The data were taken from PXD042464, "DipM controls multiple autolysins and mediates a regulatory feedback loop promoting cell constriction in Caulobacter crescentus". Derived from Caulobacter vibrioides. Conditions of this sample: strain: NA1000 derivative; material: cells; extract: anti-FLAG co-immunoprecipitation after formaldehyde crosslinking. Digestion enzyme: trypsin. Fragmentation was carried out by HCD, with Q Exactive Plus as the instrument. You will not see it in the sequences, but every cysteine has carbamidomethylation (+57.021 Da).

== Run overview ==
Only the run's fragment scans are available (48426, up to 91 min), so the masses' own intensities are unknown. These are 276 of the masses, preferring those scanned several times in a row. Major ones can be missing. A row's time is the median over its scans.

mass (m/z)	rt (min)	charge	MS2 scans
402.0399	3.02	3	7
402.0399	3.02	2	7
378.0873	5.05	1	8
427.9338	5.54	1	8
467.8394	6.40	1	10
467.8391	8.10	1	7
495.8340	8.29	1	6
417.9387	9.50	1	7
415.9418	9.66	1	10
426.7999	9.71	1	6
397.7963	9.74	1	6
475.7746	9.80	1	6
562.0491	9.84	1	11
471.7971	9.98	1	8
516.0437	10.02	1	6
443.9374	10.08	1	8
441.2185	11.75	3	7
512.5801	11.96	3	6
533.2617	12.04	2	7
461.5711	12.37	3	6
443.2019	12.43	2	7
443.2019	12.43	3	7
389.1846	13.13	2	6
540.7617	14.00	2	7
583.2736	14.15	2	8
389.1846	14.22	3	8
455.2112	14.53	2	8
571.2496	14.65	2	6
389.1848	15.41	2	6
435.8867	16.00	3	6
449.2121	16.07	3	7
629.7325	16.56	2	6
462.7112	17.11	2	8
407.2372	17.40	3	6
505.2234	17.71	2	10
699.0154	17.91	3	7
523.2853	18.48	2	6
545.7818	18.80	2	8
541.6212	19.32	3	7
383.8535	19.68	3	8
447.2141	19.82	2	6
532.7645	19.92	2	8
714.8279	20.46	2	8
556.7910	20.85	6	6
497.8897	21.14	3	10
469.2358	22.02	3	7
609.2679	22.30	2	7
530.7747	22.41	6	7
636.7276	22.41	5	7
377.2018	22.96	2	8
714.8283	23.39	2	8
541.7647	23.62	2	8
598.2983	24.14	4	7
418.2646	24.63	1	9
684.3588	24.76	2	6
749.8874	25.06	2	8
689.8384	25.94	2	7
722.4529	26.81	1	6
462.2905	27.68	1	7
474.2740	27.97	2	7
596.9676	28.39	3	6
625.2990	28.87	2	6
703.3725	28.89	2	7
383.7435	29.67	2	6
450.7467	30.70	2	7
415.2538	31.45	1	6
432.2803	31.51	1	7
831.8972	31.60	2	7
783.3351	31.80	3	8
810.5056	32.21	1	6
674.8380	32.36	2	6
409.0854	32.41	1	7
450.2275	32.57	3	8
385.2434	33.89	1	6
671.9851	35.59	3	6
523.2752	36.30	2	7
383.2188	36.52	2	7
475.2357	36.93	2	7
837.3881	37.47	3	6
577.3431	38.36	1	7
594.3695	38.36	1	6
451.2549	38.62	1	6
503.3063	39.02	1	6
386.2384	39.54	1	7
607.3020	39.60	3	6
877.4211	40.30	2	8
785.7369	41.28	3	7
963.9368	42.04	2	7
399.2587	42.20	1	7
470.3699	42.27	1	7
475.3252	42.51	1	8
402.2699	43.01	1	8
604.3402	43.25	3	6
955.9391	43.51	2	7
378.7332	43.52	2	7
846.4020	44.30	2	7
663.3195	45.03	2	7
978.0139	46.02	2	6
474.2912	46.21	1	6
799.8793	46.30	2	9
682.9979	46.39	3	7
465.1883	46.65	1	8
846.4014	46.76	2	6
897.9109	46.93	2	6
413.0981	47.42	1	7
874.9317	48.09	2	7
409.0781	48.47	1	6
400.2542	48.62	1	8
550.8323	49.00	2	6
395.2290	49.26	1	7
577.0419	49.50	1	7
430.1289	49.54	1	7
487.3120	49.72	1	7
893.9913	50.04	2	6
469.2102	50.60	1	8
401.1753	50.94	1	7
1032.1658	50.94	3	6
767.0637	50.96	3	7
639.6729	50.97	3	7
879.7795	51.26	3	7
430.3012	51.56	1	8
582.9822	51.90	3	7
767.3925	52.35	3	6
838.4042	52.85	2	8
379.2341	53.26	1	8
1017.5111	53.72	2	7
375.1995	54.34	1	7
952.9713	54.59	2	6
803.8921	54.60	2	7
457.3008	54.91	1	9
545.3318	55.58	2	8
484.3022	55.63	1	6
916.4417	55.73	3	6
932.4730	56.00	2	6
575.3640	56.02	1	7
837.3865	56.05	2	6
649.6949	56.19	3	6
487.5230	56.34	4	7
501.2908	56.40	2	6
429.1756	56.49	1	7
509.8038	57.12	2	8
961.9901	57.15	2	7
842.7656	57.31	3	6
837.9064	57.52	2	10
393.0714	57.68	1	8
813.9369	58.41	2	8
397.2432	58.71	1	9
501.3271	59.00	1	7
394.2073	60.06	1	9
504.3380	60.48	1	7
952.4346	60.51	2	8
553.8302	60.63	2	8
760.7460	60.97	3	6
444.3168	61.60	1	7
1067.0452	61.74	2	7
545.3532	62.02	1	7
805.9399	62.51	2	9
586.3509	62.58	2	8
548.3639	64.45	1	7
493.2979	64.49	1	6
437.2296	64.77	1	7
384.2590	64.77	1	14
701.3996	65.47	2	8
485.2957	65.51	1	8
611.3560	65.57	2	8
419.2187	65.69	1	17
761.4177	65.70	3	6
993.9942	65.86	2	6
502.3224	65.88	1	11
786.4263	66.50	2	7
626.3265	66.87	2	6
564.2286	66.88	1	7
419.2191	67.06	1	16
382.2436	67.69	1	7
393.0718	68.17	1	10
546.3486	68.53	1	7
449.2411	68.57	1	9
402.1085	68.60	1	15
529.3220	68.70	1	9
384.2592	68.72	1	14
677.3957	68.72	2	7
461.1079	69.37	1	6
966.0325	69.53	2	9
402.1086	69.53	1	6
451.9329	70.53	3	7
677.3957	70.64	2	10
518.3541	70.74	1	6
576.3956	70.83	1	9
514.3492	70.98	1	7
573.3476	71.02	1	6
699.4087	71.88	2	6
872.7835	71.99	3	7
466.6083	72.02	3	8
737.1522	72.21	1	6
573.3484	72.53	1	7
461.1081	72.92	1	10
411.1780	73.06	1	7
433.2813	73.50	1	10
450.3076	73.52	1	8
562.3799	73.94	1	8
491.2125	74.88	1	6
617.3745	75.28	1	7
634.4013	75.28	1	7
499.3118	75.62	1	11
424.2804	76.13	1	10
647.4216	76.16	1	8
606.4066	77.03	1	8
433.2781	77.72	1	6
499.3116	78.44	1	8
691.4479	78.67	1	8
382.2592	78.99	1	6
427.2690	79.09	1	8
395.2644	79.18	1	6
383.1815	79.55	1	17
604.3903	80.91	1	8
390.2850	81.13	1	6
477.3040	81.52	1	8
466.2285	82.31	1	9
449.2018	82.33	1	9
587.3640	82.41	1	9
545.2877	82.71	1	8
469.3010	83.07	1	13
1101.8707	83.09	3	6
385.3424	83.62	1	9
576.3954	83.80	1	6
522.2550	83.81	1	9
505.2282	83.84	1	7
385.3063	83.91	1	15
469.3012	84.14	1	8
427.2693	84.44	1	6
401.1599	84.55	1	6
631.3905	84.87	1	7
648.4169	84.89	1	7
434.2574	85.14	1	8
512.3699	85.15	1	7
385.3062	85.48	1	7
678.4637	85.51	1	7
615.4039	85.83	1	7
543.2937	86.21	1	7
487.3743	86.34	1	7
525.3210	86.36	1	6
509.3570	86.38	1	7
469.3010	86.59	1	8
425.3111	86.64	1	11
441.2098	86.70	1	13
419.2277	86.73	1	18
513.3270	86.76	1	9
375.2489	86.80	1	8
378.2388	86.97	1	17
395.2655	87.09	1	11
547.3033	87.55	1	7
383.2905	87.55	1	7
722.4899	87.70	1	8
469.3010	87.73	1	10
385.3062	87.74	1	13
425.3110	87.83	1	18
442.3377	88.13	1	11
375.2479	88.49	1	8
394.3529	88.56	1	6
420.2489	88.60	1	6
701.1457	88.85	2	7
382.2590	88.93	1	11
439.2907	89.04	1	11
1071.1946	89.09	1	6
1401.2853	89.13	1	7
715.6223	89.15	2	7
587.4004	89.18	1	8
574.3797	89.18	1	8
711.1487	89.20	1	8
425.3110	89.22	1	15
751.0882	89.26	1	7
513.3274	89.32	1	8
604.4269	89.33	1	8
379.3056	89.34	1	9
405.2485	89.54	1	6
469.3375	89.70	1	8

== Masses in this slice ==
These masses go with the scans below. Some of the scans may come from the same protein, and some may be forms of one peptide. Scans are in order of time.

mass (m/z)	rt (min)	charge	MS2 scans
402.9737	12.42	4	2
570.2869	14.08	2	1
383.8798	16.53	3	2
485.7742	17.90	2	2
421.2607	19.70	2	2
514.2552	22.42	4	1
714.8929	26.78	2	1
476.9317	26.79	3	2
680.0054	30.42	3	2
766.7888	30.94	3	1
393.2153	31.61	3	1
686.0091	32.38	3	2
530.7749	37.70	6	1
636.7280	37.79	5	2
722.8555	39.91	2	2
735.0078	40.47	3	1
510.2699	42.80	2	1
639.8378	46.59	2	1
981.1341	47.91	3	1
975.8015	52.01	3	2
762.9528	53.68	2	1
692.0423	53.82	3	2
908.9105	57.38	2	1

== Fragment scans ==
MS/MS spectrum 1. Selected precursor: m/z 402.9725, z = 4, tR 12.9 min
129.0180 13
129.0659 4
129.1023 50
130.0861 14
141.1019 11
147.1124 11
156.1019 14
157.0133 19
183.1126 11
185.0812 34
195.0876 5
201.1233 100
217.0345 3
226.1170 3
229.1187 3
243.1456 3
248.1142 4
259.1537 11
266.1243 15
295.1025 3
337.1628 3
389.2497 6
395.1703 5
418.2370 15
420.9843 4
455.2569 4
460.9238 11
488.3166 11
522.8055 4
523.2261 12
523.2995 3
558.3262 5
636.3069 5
Assignment: DIAGHAGEIEKVNKK - firm
Source protein: Valine--tRNA ligase (valS, Q9A8N3)
Identified fragments: 129.0659 is int. AG; 129.1023 is y1-H2O; 130.0861 is y1-NH3; 147.1124 is y1; 195.0876 is int. GH; 201.1233 is a2; 229.1187 is b2; 243.1456 is int. NK; 266.1243 is int. AGH; 337.1628 is int. AGHA; 389.2497 is y3; 418.2370 is y11^3+; 460.9238 is y13^3+; 488.3166 is y4; 522.8055 is y9^2+; 558.3262 is y10^2+

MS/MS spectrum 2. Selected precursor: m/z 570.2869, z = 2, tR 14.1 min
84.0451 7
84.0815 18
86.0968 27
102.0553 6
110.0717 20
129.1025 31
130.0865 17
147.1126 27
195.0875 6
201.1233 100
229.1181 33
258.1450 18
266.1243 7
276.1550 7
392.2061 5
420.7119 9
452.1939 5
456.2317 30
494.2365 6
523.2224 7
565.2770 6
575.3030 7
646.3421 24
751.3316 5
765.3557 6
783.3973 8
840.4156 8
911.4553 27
Assignment: DIAGHAGEIEK - firm
Source protein: Valine--tRNA ligase (valS, Q9A8N3)
Identified fragments: 84.0451 is E-H2O immonium; 84.0815 is K-NH3 immonium; 86.0968 is L/I immonium; 102.0553 is E immonium; 110.0717 is H immonium; 129.1025 is y1-H2O; 130.0865 is y1-NH3; 147.1126 is y1; 195.0875 is int. GH; 201.1233 is a2; 229.1181 is b2; 258.1450 is y2-H2O; 266.1243 is int. AGH; 276.1550 is y2; 392.2061 is y7^2+; 420.7119 is y8^2+; 456.2317 is y9^2+; 494.2365 is b5; 565.2770 is b6; 575.3030 is y5; 646.3421 is y6; 751.3316 is b8; 783.3973 is y7; 840.4156 is y8; 911.4553 is y9

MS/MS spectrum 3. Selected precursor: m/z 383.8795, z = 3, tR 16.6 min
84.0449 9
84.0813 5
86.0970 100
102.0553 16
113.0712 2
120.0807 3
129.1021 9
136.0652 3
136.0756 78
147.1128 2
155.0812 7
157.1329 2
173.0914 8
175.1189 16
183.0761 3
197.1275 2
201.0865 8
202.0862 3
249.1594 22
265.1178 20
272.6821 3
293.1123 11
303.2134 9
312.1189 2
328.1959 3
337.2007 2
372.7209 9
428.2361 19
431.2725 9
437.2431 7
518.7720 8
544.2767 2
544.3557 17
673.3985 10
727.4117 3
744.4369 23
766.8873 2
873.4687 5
Assignment: LYEAELQKR - firm
Source protein: Peptide chain release factor 2 (prfB, B8GWM3)
Identified fragments: 84.0449 is E-H2O immonium; 84.0813 is K-NH3 immonium; 86.0970 is L/I immonium; 102.0553 is E immonium; 136.0756 is Y immonium; 173.0914 is int. EA-CO; 175.1189 is y1; 183.0761 is int. EA-H2O; 201.0865 is int. EA; 249.1594 is a2; 265.1178 is int. YE-CO; 272.6821 is y4^2+; 293.1123 is int. YE; 303.2134 is y2; 328.1959 is y5-H2O^2+; 337.2007 is y5^2+; 372.7209 is y6^2+; 428.2361 is y7-H2O^2+; 431.2725 is y3; 437.2431 is y7^2+; 518.7720 is y8^2+; 544.3557 is y4; 673.3985 is y5; 727.4117 is y6-NH3; 744.4369 is y6

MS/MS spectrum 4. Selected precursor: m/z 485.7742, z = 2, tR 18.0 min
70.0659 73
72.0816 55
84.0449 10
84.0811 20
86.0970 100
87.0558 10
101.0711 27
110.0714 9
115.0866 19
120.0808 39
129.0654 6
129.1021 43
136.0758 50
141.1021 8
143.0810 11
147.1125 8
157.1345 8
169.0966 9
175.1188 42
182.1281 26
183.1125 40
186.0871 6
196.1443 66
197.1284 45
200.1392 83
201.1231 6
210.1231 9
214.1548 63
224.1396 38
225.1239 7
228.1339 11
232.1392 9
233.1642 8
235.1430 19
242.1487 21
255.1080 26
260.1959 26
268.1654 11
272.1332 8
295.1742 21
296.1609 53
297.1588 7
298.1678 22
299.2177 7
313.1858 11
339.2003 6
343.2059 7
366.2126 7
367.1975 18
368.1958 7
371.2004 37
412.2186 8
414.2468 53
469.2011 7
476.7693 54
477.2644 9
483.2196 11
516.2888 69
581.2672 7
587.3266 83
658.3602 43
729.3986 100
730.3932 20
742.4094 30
Assignment: QLAAAGNIGR - firm
Source protein: Valine--tRNA ligase (valS, Q9A8N3)
Identified fragments: 84.0449 is Q-NH3 immonium; 86.0970 is L/I immonium; 87.0558 is N immonium; 101.0711 is a1; 115.0866 is int. AA-CO; 129.0654 is int. AG; 143.0810 is int. AA; 175.1188 is y1; 200.1392 is int. NI-CO; 214.1548 is a2; 224.1396 is b2-H2O; 225.1239 is b2-NH3; 228.1339 is int. NI; 232.1392 is y2; 242.1487 is b2; 295.1742 is b3-H2O; 296.1609 is b3-NH3; 313.1858 is b3; 366.2126 is b4-H2O; 367.1975 is b4-NH3; 476.7693 is prec-H2O^2+; 477.2644 is prec-NH3^2+; 516.2888 is y5; 587.3266 is y6; 658.3602 is y7; 729.3986 is y8

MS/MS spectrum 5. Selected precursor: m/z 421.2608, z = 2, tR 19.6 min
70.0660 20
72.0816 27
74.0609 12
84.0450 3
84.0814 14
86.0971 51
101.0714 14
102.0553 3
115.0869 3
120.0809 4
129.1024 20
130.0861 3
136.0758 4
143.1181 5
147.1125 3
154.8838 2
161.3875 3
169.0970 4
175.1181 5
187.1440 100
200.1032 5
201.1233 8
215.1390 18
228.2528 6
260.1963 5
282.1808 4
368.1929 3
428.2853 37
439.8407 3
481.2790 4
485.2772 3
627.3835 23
Assignment: TLAQPALK - firm
Source protein: Valine--tRNA ligase (valS, Q9A8N3)
Identified fragments: 70.0660 is P immonium; 74.0609 is a1; 84.0450 is Q-NH3 immonium; 84.0814 is K-NH3 immonium; 86.0971 is L/I immonium; 101.0714 is Q immonium; 129.1024 is y1-H2O; 130.0861 is y1-NH3; 147.1125 is y1; 169.0970 is int. PA; 187.1440 is a2; 200.1032 is int. AQ; 215.1390 is b2; 260.1963 is y2; 282.1808 is int. PAL; 368.1929 is int. AQPA; 428.2853 is y4; 627.3835 is y6

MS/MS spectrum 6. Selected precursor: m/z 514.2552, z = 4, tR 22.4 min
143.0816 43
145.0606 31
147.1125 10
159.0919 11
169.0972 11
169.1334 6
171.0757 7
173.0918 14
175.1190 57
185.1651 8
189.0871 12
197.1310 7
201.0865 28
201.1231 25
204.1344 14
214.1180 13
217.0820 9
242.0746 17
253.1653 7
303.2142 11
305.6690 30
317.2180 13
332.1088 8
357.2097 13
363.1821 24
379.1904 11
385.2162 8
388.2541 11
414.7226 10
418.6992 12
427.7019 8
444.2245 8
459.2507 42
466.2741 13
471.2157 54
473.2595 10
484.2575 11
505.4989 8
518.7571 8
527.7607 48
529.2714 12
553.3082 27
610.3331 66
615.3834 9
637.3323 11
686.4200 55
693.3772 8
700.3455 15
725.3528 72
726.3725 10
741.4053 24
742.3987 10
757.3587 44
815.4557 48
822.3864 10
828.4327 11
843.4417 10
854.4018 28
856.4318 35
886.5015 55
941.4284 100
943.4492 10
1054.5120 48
Assignment: GSDLRPAM[+15.9949]GVLSEDGSYKR - firm
Source protein: DNA-directed RNA polymerase subunit beta' (rpoC, Q9AAU1)
Identified fragments: 145.0606 is b2; 169.0972 is int. PA; 175.1190 is y1; 189.0871 is int. SE-CO; 201.1231 is int. LS; 217.0820 is int. SE; 242.0746 is b3-H2O; 303.2142 is y2; 305.6690 is y5^2+; 332.1088 is int. SED; 357.2097 is int. GVLS; 363.1821 is y6^2+; 385.2162 is int. DLR; 418.6992 is y7-H2O^2+; 427.7019 is y7^2+; 466.2741 is y3; 471.2157 is y8^2+; 518.7571 is y9-H2O^2+; 527.7607 is y9^2+; 529.2714 is b5; 553.3082 is y4; 610.3331 is y5; 725.3528 is y6; 854.4018 is y7; 941.4284 is y8; 1054.5120 is y9

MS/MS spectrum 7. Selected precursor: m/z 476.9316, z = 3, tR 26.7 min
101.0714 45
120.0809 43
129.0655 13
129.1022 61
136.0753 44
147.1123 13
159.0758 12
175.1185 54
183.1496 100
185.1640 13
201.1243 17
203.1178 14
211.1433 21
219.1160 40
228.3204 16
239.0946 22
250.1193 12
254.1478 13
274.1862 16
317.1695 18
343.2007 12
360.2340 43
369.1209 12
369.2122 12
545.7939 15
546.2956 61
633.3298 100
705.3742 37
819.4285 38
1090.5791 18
Assignment: GAPISALSVSADGKR - firm
Source protein: Vegetatible incompatibility protein HET-E-1 (CCNA_00326, A0A0H3C517)
Identified fragments: 101.0714 is a2; 129.0655 is b2; 159.0758 is int. SA; 175.1185 is y1; 183.1496 is int. PI-CO; 201.1243 is int. IS; 211.1433 is int. PI; 317.1695 is y6^2+; 360.2340 is y3; 369.2122 is int. APIS; 545.7939 is y11^2+; 546.2956 is y5; 633.3298 is y6; 819.4285 is y8; 1090.5791 is y11

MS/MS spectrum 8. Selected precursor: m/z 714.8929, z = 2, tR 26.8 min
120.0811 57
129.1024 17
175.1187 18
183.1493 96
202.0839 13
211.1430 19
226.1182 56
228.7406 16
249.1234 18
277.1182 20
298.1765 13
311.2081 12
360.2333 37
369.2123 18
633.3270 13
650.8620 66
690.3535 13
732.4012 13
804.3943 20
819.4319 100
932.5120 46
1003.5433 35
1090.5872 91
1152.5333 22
The same neutral mass as scan 7, at another charge and at about the same time. Recurring here: scan 7's y1, y3, y6, y8 and y11.
Assignment: GAPISALSVSADGKR - firm
Source protein: Vegetatible incompatibility protein HET-E-1 (CCNA_00326, A0A0H3C517)
Identified fragments: 175.1187 is y1; 183.1493 is int. PI-CO; 211.1430 is int. PI; 226.1182 is b3; 298.1765 is int. PIS; 360.2333 is y3; 369.2123 is int. APIS; 633.3270 is y6; 650.8620 is y13^2+; 732.4012 is y7; 819.4319 is y8; 932.5120 is y9; 1003.5433 is y10; 1090.5872 is y11

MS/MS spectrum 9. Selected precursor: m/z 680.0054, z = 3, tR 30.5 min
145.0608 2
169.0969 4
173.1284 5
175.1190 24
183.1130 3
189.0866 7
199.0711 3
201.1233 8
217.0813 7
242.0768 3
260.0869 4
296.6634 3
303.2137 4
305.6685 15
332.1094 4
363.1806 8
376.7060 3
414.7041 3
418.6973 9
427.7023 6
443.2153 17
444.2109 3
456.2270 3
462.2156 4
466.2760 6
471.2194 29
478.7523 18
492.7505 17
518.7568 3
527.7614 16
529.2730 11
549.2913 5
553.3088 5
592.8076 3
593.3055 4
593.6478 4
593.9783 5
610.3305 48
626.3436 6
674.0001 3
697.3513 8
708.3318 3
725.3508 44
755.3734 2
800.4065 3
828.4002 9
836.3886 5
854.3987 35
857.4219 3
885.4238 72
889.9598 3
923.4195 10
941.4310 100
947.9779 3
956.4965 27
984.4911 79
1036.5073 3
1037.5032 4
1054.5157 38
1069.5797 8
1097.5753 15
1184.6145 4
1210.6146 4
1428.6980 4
Against scan 6, the neutral mass is about 16.00 Da lighter. Recurring here: that scan's y6, y6^2+, y7, y7^2+, y8, y8^2+, y9 and y9^2+.
Assignment: GSDLRPAMGVLSEDGSYKR - firm
Source protein: DNA-directed RNA polymerase subunit beta' (rpoC, Q9AAU1)
Identified fragments: 145.0608 is b2; 169.0969 is int. PA; 173.1284 is int. LS-CO; 175.1190 is y1; 183.1130 is int. LS-H2O; 189.0866 is int. SE-CO; 199.0711 is int. SE-H2O; 201.1233 is int. LS; 217.0813 is int. SE; 242.0768 is b3-H2O; 260.0869 is b3; 296.6634 is y5-H2O^2+; 303.2137 is y2; 305.6685 is y5^2+; 332.1094 is int. SED; 363.1806 is y6^2+; 414.7041 is b8^2+; 418.6973 is y7-H2O^2+; 427.7023 is y7^2+; 443.2153 is b9^2+; 456.2270 is int. PAMGV; 462.2156 is y8-H2O^2+; 466.2760 is y3; 471.2194 is y8^2+; 492.7505 is b10^2+; 518.7568 is y9-H2O^2+; 527.7614 is y9^2+; 529.2730 is b5; 549.2913 is b11^2+; 553.3088 is y4; 592.8076 is b12^2+; 593.3055 is y5-NH3; 593.6478 is y16^3+; 593.9783 is y16^3+ M+1; 610.3305 is y5; 674.0001 is prec-H2O^3+; 708.3318 is y6-NH3; 725.3508 is y6; 755.3734 is y14^2+; 800.4065 is a8; 828.4002 is b8; 836.3886 is y7-H2O; 854.3987 is y7; 885.4238 is b9; 889.9598 is y16^2+; 923.4195 is y8-H2O; 941.4310 is y8; 956.4965 is a10; 984.4911 is b10; 1036.5073 is y9-H2O; 1037.5032 is y9-H2O M+1; 1054.5157 is y9; 1069.5797 is a11; 1097.5753 is b11; 1184.6145 is b12; 1210.6146 is y11

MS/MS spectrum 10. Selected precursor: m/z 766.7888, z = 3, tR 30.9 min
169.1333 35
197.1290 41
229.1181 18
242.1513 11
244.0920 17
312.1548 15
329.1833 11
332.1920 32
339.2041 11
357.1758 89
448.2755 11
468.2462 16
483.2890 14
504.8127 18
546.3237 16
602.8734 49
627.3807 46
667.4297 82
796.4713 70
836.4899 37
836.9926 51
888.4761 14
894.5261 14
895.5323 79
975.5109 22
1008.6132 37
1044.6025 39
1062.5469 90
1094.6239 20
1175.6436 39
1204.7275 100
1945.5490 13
Assignment: not identified

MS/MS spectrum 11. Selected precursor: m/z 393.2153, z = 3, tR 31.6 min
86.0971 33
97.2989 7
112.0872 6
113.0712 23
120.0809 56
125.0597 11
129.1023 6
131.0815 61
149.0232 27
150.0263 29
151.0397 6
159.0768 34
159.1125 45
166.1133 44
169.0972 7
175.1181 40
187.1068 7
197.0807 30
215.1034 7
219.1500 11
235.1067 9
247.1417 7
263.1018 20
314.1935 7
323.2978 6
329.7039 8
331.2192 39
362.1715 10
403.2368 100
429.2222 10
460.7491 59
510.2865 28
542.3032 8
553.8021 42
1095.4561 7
Assignment: ASVDFVLDRR - firm
Source protein: Dimethylallyltransferase/geranyltranstransferase (CCNA_02150, A0A0H3C9P5)
Identified fragments: 86.0971 is L/I immonium; 112.0872 is R-NH3 immonium; 120.0809 is F immonium; 131.0815 is a2; 159.0768 is b2; 159.1125 is int. SV-CO; 166.1133 is y2^2+; 169.0972 is int. SV-H2O; 175.1181 is y1; 187.1068 is int. SV; 215.1034 is int. VD; 219.1500 is int. FV-CO; 235.1067 is int. DF-CO; 247.1417 is int. FV; 263.1018 is int. DF; 314.1935 is y2-NH3; 329.7039 is y5^2+; 331.2192 is y2; 362.1715 is int. VDF; 403.2368 is y6^2+; 429.2222 is y3-NH3; 460.7491 is y7^2+; 510.2865 is y8^2+; 542.3032 is y4-NH3; 553.8021 is y9^2+

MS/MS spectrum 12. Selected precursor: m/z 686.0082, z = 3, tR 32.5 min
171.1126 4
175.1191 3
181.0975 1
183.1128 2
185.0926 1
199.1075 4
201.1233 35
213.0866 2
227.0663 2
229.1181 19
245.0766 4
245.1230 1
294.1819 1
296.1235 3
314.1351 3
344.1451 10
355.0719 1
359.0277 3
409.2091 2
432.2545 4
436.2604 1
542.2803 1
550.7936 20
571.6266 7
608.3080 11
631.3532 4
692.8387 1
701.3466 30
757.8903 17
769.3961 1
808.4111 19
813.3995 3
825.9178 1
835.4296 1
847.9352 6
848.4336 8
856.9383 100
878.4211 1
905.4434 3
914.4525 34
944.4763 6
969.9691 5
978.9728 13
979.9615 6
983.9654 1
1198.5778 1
Assignment: VEDPTLWDRPSEAQAVSR - firm
Source protein: Peptide chain release factor 2 (prfB, B8GWM3)
Identified fragments: 171.1126 is int. AV; 175.1191 is y1; 181.0975 is int. PT-H2O; 185.0926 is int. PS; 199.1075 is int. PT; 201.1233 is a2; 213.0866 is int. DP; 227.0663 is int. ED-H2O; 229.1181 is b2; 245.0766 is int. ED; 245.1230 is y2-NH3; 296.1235 is int. DPT-H2O; 314.1351 is int. DPT; 344.1451 is b3; 432.2545 is y4; 542.2803 is y10-NH3^2+; 550.7936 is y10^2+; 571.6266 is y15^3+; 608.3080 is y11^2+; 631.3532 is y6; 692.8387 is y12-NH3^2+; 701.3466 is y12^2+; 757.8903 is y13^2+; 769.3961 is int. PTLWDR; 808.4111 is y14^2+; 847.9352 is y15-H2O^2+; 848.4336 is y15-NH3^2+; 856.9383 is y15^2+; 905.4434 is y16-H2O^2+; 914.4525 is y16^2+; 944.4763 is y9; 969.9691 is y17-H2O^2+; 978.9728 is y17^2+; 1198.5778 is y11-NH3

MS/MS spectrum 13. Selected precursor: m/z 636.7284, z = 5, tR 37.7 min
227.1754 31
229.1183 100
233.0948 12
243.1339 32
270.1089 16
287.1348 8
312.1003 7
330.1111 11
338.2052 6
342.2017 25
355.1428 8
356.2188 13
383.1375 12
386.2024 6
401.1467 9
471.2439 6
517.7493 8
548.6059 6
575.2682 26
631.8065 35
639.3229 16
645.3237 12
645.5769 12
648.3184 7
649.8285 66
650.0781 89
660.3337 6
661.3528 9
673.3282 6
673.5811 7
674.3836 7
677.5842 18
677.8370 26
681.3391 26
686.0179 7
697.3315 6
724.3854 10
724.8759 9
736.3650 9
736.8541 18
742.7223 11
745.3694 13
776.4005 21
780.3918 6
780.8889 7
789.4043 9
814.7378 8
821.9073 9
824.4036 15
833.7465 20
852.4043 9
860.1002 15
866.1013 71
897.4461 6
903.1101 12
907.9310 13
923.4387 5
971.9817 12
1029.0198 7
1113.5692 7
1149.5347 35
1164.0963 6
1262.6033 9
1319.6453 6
Assignment: VEILEPGDTGLIKGDHLDKPEFDKEQEK - firm
Source protein: DNA-directed RNA polymerase subunit beta' (rpoC, Q9AAU1)
Identified fragments: 227.1754 is int. IL; 229.1183 is b2; 243.1339 is int. EI; 270.1089 is int. PGD; 338.2052 is int. EIL-H2O; 342.2017 is b3; 356.2188 is int. EIL; 386.2024 is y3-H2O; 517.7493 is y8-H2O^2+; 575.2682 is y9^2+; 639.3229 is y10^2+; 648.3184 is y16^3+; 661.3528 is y5; 674.3836 is b13-H2O^2+; 686.0179 is y17^3+; 742.7223 is y19^3+; 776.4005 is y20^3+; 814.7378 is y21^3+; 821.9073 is y13^2+; 833.7465 is y22^3+; 866.1013 is y23^3+; 907.9310 is y15^2+; 923.4387 is y7; 971.9817 is y16^2+; 1113.5692 is y19^2+; 1149.5347 is y9; 1164.0963 is y20^2+

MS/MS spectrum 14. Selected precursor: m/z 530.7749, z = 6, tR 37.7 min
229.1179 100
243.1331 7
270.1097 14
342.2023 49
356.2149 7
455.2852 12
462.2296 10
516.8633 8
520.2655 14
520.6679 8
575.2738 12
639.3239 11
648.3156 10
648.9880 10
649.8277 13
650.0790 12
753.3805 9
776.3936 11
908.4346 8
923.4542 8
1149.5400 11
Same neutral mass as scan 13, in a different charge state and at about the same time. The peaks in common include that scan's b2, b3, y7, y9, y9^2+, y10^2+ and y16^3+.
Assignment: VEILEPGDTGLIKGDHLDKPEFDKEQEK - good
Source protein: DNA-directed RNA polymerase subunit beta' (rpoC, Q9AAU1)
Identified fragments: 229.1179 is b2; 243.1331 is int. EI; 270.1097 is int. PGD; 342.2023 is b3; 356.2149 is int. EIL; 455.2852 is b4; 462.2296 is y7^2+; 575.2738 is y9^2+; 639.3239 is y10^2+; 648.3156 is y16^3+; 753.3805 is y12^2+; 923.4542 is y7; 1149.5400 is y9

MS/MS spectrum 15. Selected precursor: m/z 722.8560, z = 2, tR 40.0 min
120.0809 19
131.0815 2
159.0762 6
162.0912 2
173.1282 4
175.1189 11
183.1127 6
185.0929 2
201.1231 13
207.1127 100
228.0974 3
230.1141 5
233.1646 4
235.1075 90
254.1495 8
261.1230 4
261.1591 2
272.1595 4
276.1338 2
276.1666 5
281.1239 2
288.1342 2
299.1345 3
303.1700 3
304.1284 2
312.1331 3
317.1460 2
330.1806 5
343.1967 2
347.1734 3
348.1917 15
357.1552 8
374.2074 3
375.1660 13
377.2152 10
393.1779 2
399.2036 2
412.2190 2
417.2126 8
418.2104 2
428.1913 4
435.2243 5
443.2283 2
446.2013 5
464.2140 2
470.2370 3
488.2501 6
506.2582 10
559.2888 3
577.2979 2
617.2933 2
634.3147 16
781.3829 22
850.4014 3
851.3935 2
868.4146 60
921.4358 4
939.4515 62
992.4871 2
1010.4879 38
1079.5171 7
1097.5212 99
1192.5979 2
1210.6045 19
Assignment: SFISAASFQETTR - firm
Source protein: DNA-directed RNA polymerase subunit beta' (rpoC, Q9AAU1)
Identified fragments: 120.0809 is F immonium; 131.0815 is int. SA-CO; 159.0762 is int. SA; 173.1282 is int. IS-CO; 175.1189 is y1; 183.1127 is int. IS-H2O; 201.1231 is int. IS; 207.1127 is a2; 230.1141 is int. SAA; 233.1646 is int. FI-CO; 235.1075 is b2; 254.1495 is int. ISA-H2O; 261.1591 is int. FI; 272.1595 is int. ISA; 276.1338 is int. FQ; 276.1666 is y2; 317.1460 is int. SAAS; 330.1806 is b3-H2O; 343.1967 is int. ISAA; 348.1917 is b3; 377.2152 is y3; 417.2126 is b4-H2O; 435.2243 is b4; 488.2501 is b5-H2O; 506.2582 is b5; 559.2888 is b6-H2O; 577.2979 is b6; 617.2933 is y5-NH3; 634.3147 is y5; 781.3829 is y6; 850.4014 is y7-H2O; 851.3935 is y7-NH3; 868.4146 is y7; 939.4515 is b9; 992.4871 is y9-H2O; 1010.4879 is y9; 1079.5171 is y10-H2O; 1097.5212 is y10; 1192.5979 is y11-H2O; 1210.6045 is y11

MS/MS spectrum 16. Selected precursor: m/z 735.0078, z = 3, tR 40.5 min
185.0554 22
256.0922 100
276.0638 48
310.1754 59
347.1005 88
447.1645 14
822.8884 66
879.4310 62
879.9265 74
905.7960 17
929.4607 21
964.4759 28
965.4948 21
Assignment: DCAVIAEMDGRVEFGKDYK - good
Source protein: DNA-directed RNA polymerase subunit beta' (rpoC, Q9AAU1)
Identified fragments: 276.0638 is b2; 310.1754 is y2; 347.1005 is b3; 822.8884 is y14^2+; 879.4310 is y15^2+; 879.9265 is y15^2+ M+1; 964.4759 is y17^2+

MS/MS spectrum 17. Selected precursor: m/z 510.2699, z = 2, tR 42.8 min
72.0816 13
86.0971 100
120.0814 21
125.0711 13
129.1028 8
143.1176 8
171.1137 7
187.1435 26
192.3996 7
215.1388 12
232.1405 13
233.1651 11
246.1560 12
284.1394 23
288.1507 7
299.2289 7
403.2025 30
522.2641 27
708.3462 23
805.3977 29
Assignment: ITPWFEAR - firm
Source protein: Aminotransferase (CCNA_02539, A0A0H3CCD5)
Identified fragments: 86.0971 is L/I immonium; 120.0814 is F immonium; 187.1435 is a2; 215.1388 is b2; 246.1560 is y2; 284.1394 is int. PW; 403.2025 is y6^2+; 522.2641 is y4; 708.3462 is y5; 805.3977 is y6

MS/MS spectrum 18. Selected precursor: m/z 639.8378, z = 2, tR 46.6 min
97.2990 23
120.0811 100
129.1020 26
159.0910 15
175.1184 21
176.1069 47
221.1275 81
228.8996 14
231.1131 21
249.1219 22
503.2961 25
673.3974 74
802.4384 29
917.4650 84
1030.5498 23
Assignment: FTLDEGLSAAVR - firm
Source protein: Valine--tRNA ligase (valS, Q9A8N3)
Identified fragments: 120.0811 is F immonium; 175.1184 is y1; 221.1275 is a2; 231.1131 is b2-H2O; 249.1219 is b2; 503.2961 is y5; 673.3974 is y7; 802.4384 is y8; 917.4650 is y9; 1030.5498 is y10

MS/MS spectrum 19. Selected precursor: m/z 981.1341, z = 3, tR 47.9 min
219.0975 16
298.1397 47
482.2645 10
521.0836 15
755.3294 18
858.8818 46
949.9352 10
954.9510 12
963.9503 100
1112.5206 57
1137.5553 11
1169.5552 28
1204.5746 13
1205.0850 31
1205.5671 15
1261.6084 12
Assignment: RDEQLAQQREDAM[+15.9949]EPLPAEIALSDAE - tentative
Source protein: DNA-directed RNA polymerase subunit beta' (rpoC, Q9AAU1), if the peptide is right
Identified fragments: 219.0975 is y2; 298.1397 is int. PAE; 858.8818 is b14^2+; 954.9510 is b16-H2O^2+; 963.9503 is b16^2+; 1112.5206 is b19^2+; 1204.5746 is b21^2+; 1205.0850 is b21^2+ M+1

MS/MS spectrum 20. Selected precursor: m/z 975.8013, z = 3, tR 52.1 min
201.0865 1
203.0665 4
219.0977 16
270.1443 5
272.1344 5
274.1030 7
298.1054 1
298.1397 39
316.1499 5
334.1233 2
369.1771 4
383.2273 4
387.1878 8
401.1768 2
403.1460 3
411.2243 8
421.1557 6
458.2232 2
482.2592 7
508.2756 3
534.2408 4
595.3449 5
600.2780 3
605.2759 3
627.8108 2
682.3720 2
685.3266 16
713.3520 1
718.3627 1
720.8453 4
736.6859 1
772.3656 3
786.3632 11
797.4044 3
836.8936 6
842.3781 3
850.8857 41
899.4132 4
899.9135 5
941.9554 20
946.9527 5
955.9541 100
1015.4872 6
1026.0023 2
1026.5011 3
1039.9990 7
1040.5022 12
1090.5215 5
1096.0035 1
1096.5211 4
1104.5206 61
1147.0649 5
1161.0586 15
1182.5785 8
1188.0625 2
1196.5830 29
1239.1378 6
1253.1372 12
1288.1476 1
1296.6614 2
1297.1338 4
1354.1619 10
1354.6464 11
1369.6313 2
Assignment: RDEQLAQQREDAMEPLPAEIALSDAE - firm
Source protein: DNA-directed RNA polymerase subunit beta' (rpoC, Q9AAU1)
Identified fragments: 201.0865 is y2-H2O; 203.0665 is int. SD; 219.0977 is y2; 272.1344 is b2; 274.1030 is int. SDA; 298.1397 is int. PAE; 316.1499 is int. LSD; 334.1233 is y3; 387.1878 is int. ALSD; 401.1768 is b3; 403.1460 is y4-H2O; 411.2243 is int. LPAE; 421.1557 is y4; 482.2592 is int. PAEIA; 508.2756 is int. PLPAE; 534.2408 is y5; 595.3449 is int. PAEIAL; 605.2759 is y6; 627.8108 is b10^2+; 685.3266 is b11^2+; 713.3520 is b6; 718.3627 is y7; 720.8453 is b12^2+; 786.3632 is b13^2+; 842.3781 is b14-NH3^2+; 850.8857 is b14^2+; 899.4132 is b15^2+; 899.9135 is b15^2+ M+1; 946.9527 is b16-H2O^2+; 955.9541 is b16^2+; 1015.4872 is y10; 1039.9990 is b18^2+; 1040.5022 is b18^2+ M+1; 1096.0035 is b19-NH3^2+; 1104.5206 is b19^2+; 1161.0586 is b20^2+; 1188.0625 is b21-NH3^2+; 1196.5830 is b21^2+; 1253.1372 is b22^2+; 1354.1619 is b24^2+; 1369.6313 is b11

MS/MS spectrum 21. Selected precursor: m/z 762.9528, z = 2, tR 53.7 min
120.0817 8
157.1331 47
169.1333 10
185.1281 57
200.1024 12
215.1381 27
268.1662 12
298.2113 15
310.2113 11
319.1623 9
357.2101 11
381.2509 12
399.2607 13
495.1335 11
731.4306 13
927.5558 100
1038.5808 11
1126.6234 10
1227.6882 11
Assignment: AILTAQPVLTVVDGK - good
Source protein: Metal-dependent hydrolase (CCNA_00695, A0A0H3C7L1)
Identified fragments: 157.1331 is a2; 185.1281 is b2; 200.1024 is int. AQ; 215.1381 is int. LT; 298.2113 is b3; 310.2113 is int. PVL; 319.1623 is y3; 357.2101 is y7-H2O^2+; 381.2509 is b4-H2O; 399.2607 is b4; 731.4306 is y7; 927.5558 is y9; 1038.5808 is y10-NH3; 1227.6882 is y12

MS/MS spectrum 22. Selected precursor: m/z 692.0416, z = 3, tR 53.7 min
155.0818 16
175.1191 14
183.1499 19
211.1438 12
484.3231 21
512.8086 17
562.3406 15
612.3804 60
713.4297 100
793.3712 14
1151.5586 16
Assignment: IDGGEHLAMVAGPLTGAPLVR - good
Source protein: Multifunctional fusion protein (ribA, A0A0H3C6U2)
Identified fragments: 155.0818 is int. GP; 175.1191 is y1; 183.1499 is int. PL-CO; 211.1438 is int. PL; 484.3231 is y4; 612.3804 is y6; 713.4297 is y7; 793.3712 is b8; 1151.5586 is b12

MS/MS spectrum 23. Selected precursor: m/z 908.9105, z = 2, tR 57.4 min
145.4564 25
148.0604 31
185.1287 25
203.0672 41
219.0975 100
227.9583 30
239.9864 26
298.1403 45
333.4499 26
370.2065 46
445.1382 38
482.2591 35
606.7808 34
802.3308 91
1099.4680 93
Assignment: EDAM[+15.9949]EPLPAEIALSDAE - good
Source protein: DNA-directed RNA polymerase subunit beta' (rpoC, Q9AAU1)
Identified fragments: 148.0604 is y1; 185.1287 is int. IA; 203.0672 is int. SD; 219.0975 is y2; 298.1403 is int. PAE; 445.1382 is b4-H2O; 482.2591 is int. PAEIA; 802.3308 is b7; 1099.4680 is b10

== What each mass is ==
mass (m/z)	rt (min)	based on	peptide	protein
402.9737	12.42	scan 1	DIAGHAGEIEKVNKK	valS
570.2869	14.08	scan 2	DIAGHAGEIEK	valS
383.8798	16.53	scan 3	LYEAELQKR	prfB
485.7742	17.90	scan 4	QLAAAGNIGR	valS
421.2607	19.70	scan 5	TLAQPALK	valS
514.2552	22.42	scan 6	GSDLRPAM[+15.9949]GVLSEDGSYKR	rpoC
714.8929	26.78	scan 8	GAPISALSVSADGKR	Vegetatible incompatibility protein HET-E-1 (A0A0H3C517)
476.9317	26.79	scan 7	GAPISALSVSADGKR	Vegetatible incompatibility protein HET-E-1 (A0A0H3C517)
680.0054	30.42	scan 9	GSDLRPAMGVLSEDGSYKR	rpoC
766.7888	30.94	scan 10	unlabelled	-
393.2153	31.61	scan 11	ASVDFVLDRR	Dimethylallyltransferase/geranyltranstransferase (A0A0H3C9P5)
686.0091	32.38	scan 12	VEDPTLWDRPSEAQAVSR	prfB
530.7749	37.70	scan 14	VEILEPGDTGLIKGDHLDKPEFDKEQEK	rpoC
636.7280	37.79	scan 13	VEILEPGDTGLIKGDHLDKPEFDKEQEK	rpoC
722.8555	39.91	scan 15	SFISAASFQETTR	rpoC
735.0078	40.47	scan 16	DCAVIAEMDGRVEFGKDYK	rpoC
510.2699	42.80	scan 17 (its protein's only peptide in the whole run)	ITPWFEAR	Aminotransferase (A0A0H3CCD5) (rests on one peptide)
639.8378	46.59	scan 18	FTLDEGLSAAVR	valS
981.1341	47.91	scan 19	RDEQLAQQREDAM[+15.9949]EPLPAEIALSDAE (uncertain)	rpoC, if the peptide is right
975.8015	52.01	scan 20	RDEQLAQQREDAMEPLPAEIALSDAE	rpoC
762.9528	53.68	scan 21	AILTAQPVLTVVDGK	Metal-dependent hydrolase (A0A0H3C7L1)
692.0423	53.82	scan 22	IDGGEHLAMVAGPLTGAPLVR	ribA
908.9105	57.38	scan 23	EDAM[+15.9949]EPLPAEIALSDAE	rpoC

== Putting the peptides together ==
- Scans 1, 2, 4, 5 and 18: 5 peptides of Valine--tRNA ligase (valS, Q9A8N3). These scans cover residues 94-103, 144-155, 386-393 and 849-863 of its 906 residues.
- Scans 3 and 12: 2 peptides of Peptide chain release factor 2 (prfB, B8GWM3). These scans cover residues 36-53 and 290-298 of its 371 residues.
- Scans 6, 9, 13, 14, 15, 16, 20 and 23: 6 peptides of DNA-directed RNA polymerase subunit beta' (rpoC, Q9AAU1). These scans cover residues 1063-1081, 1143-1161, 1260-1287, 1314-1326 and 1371-1396 of its 1396 residues. Scan 19 may belong here too.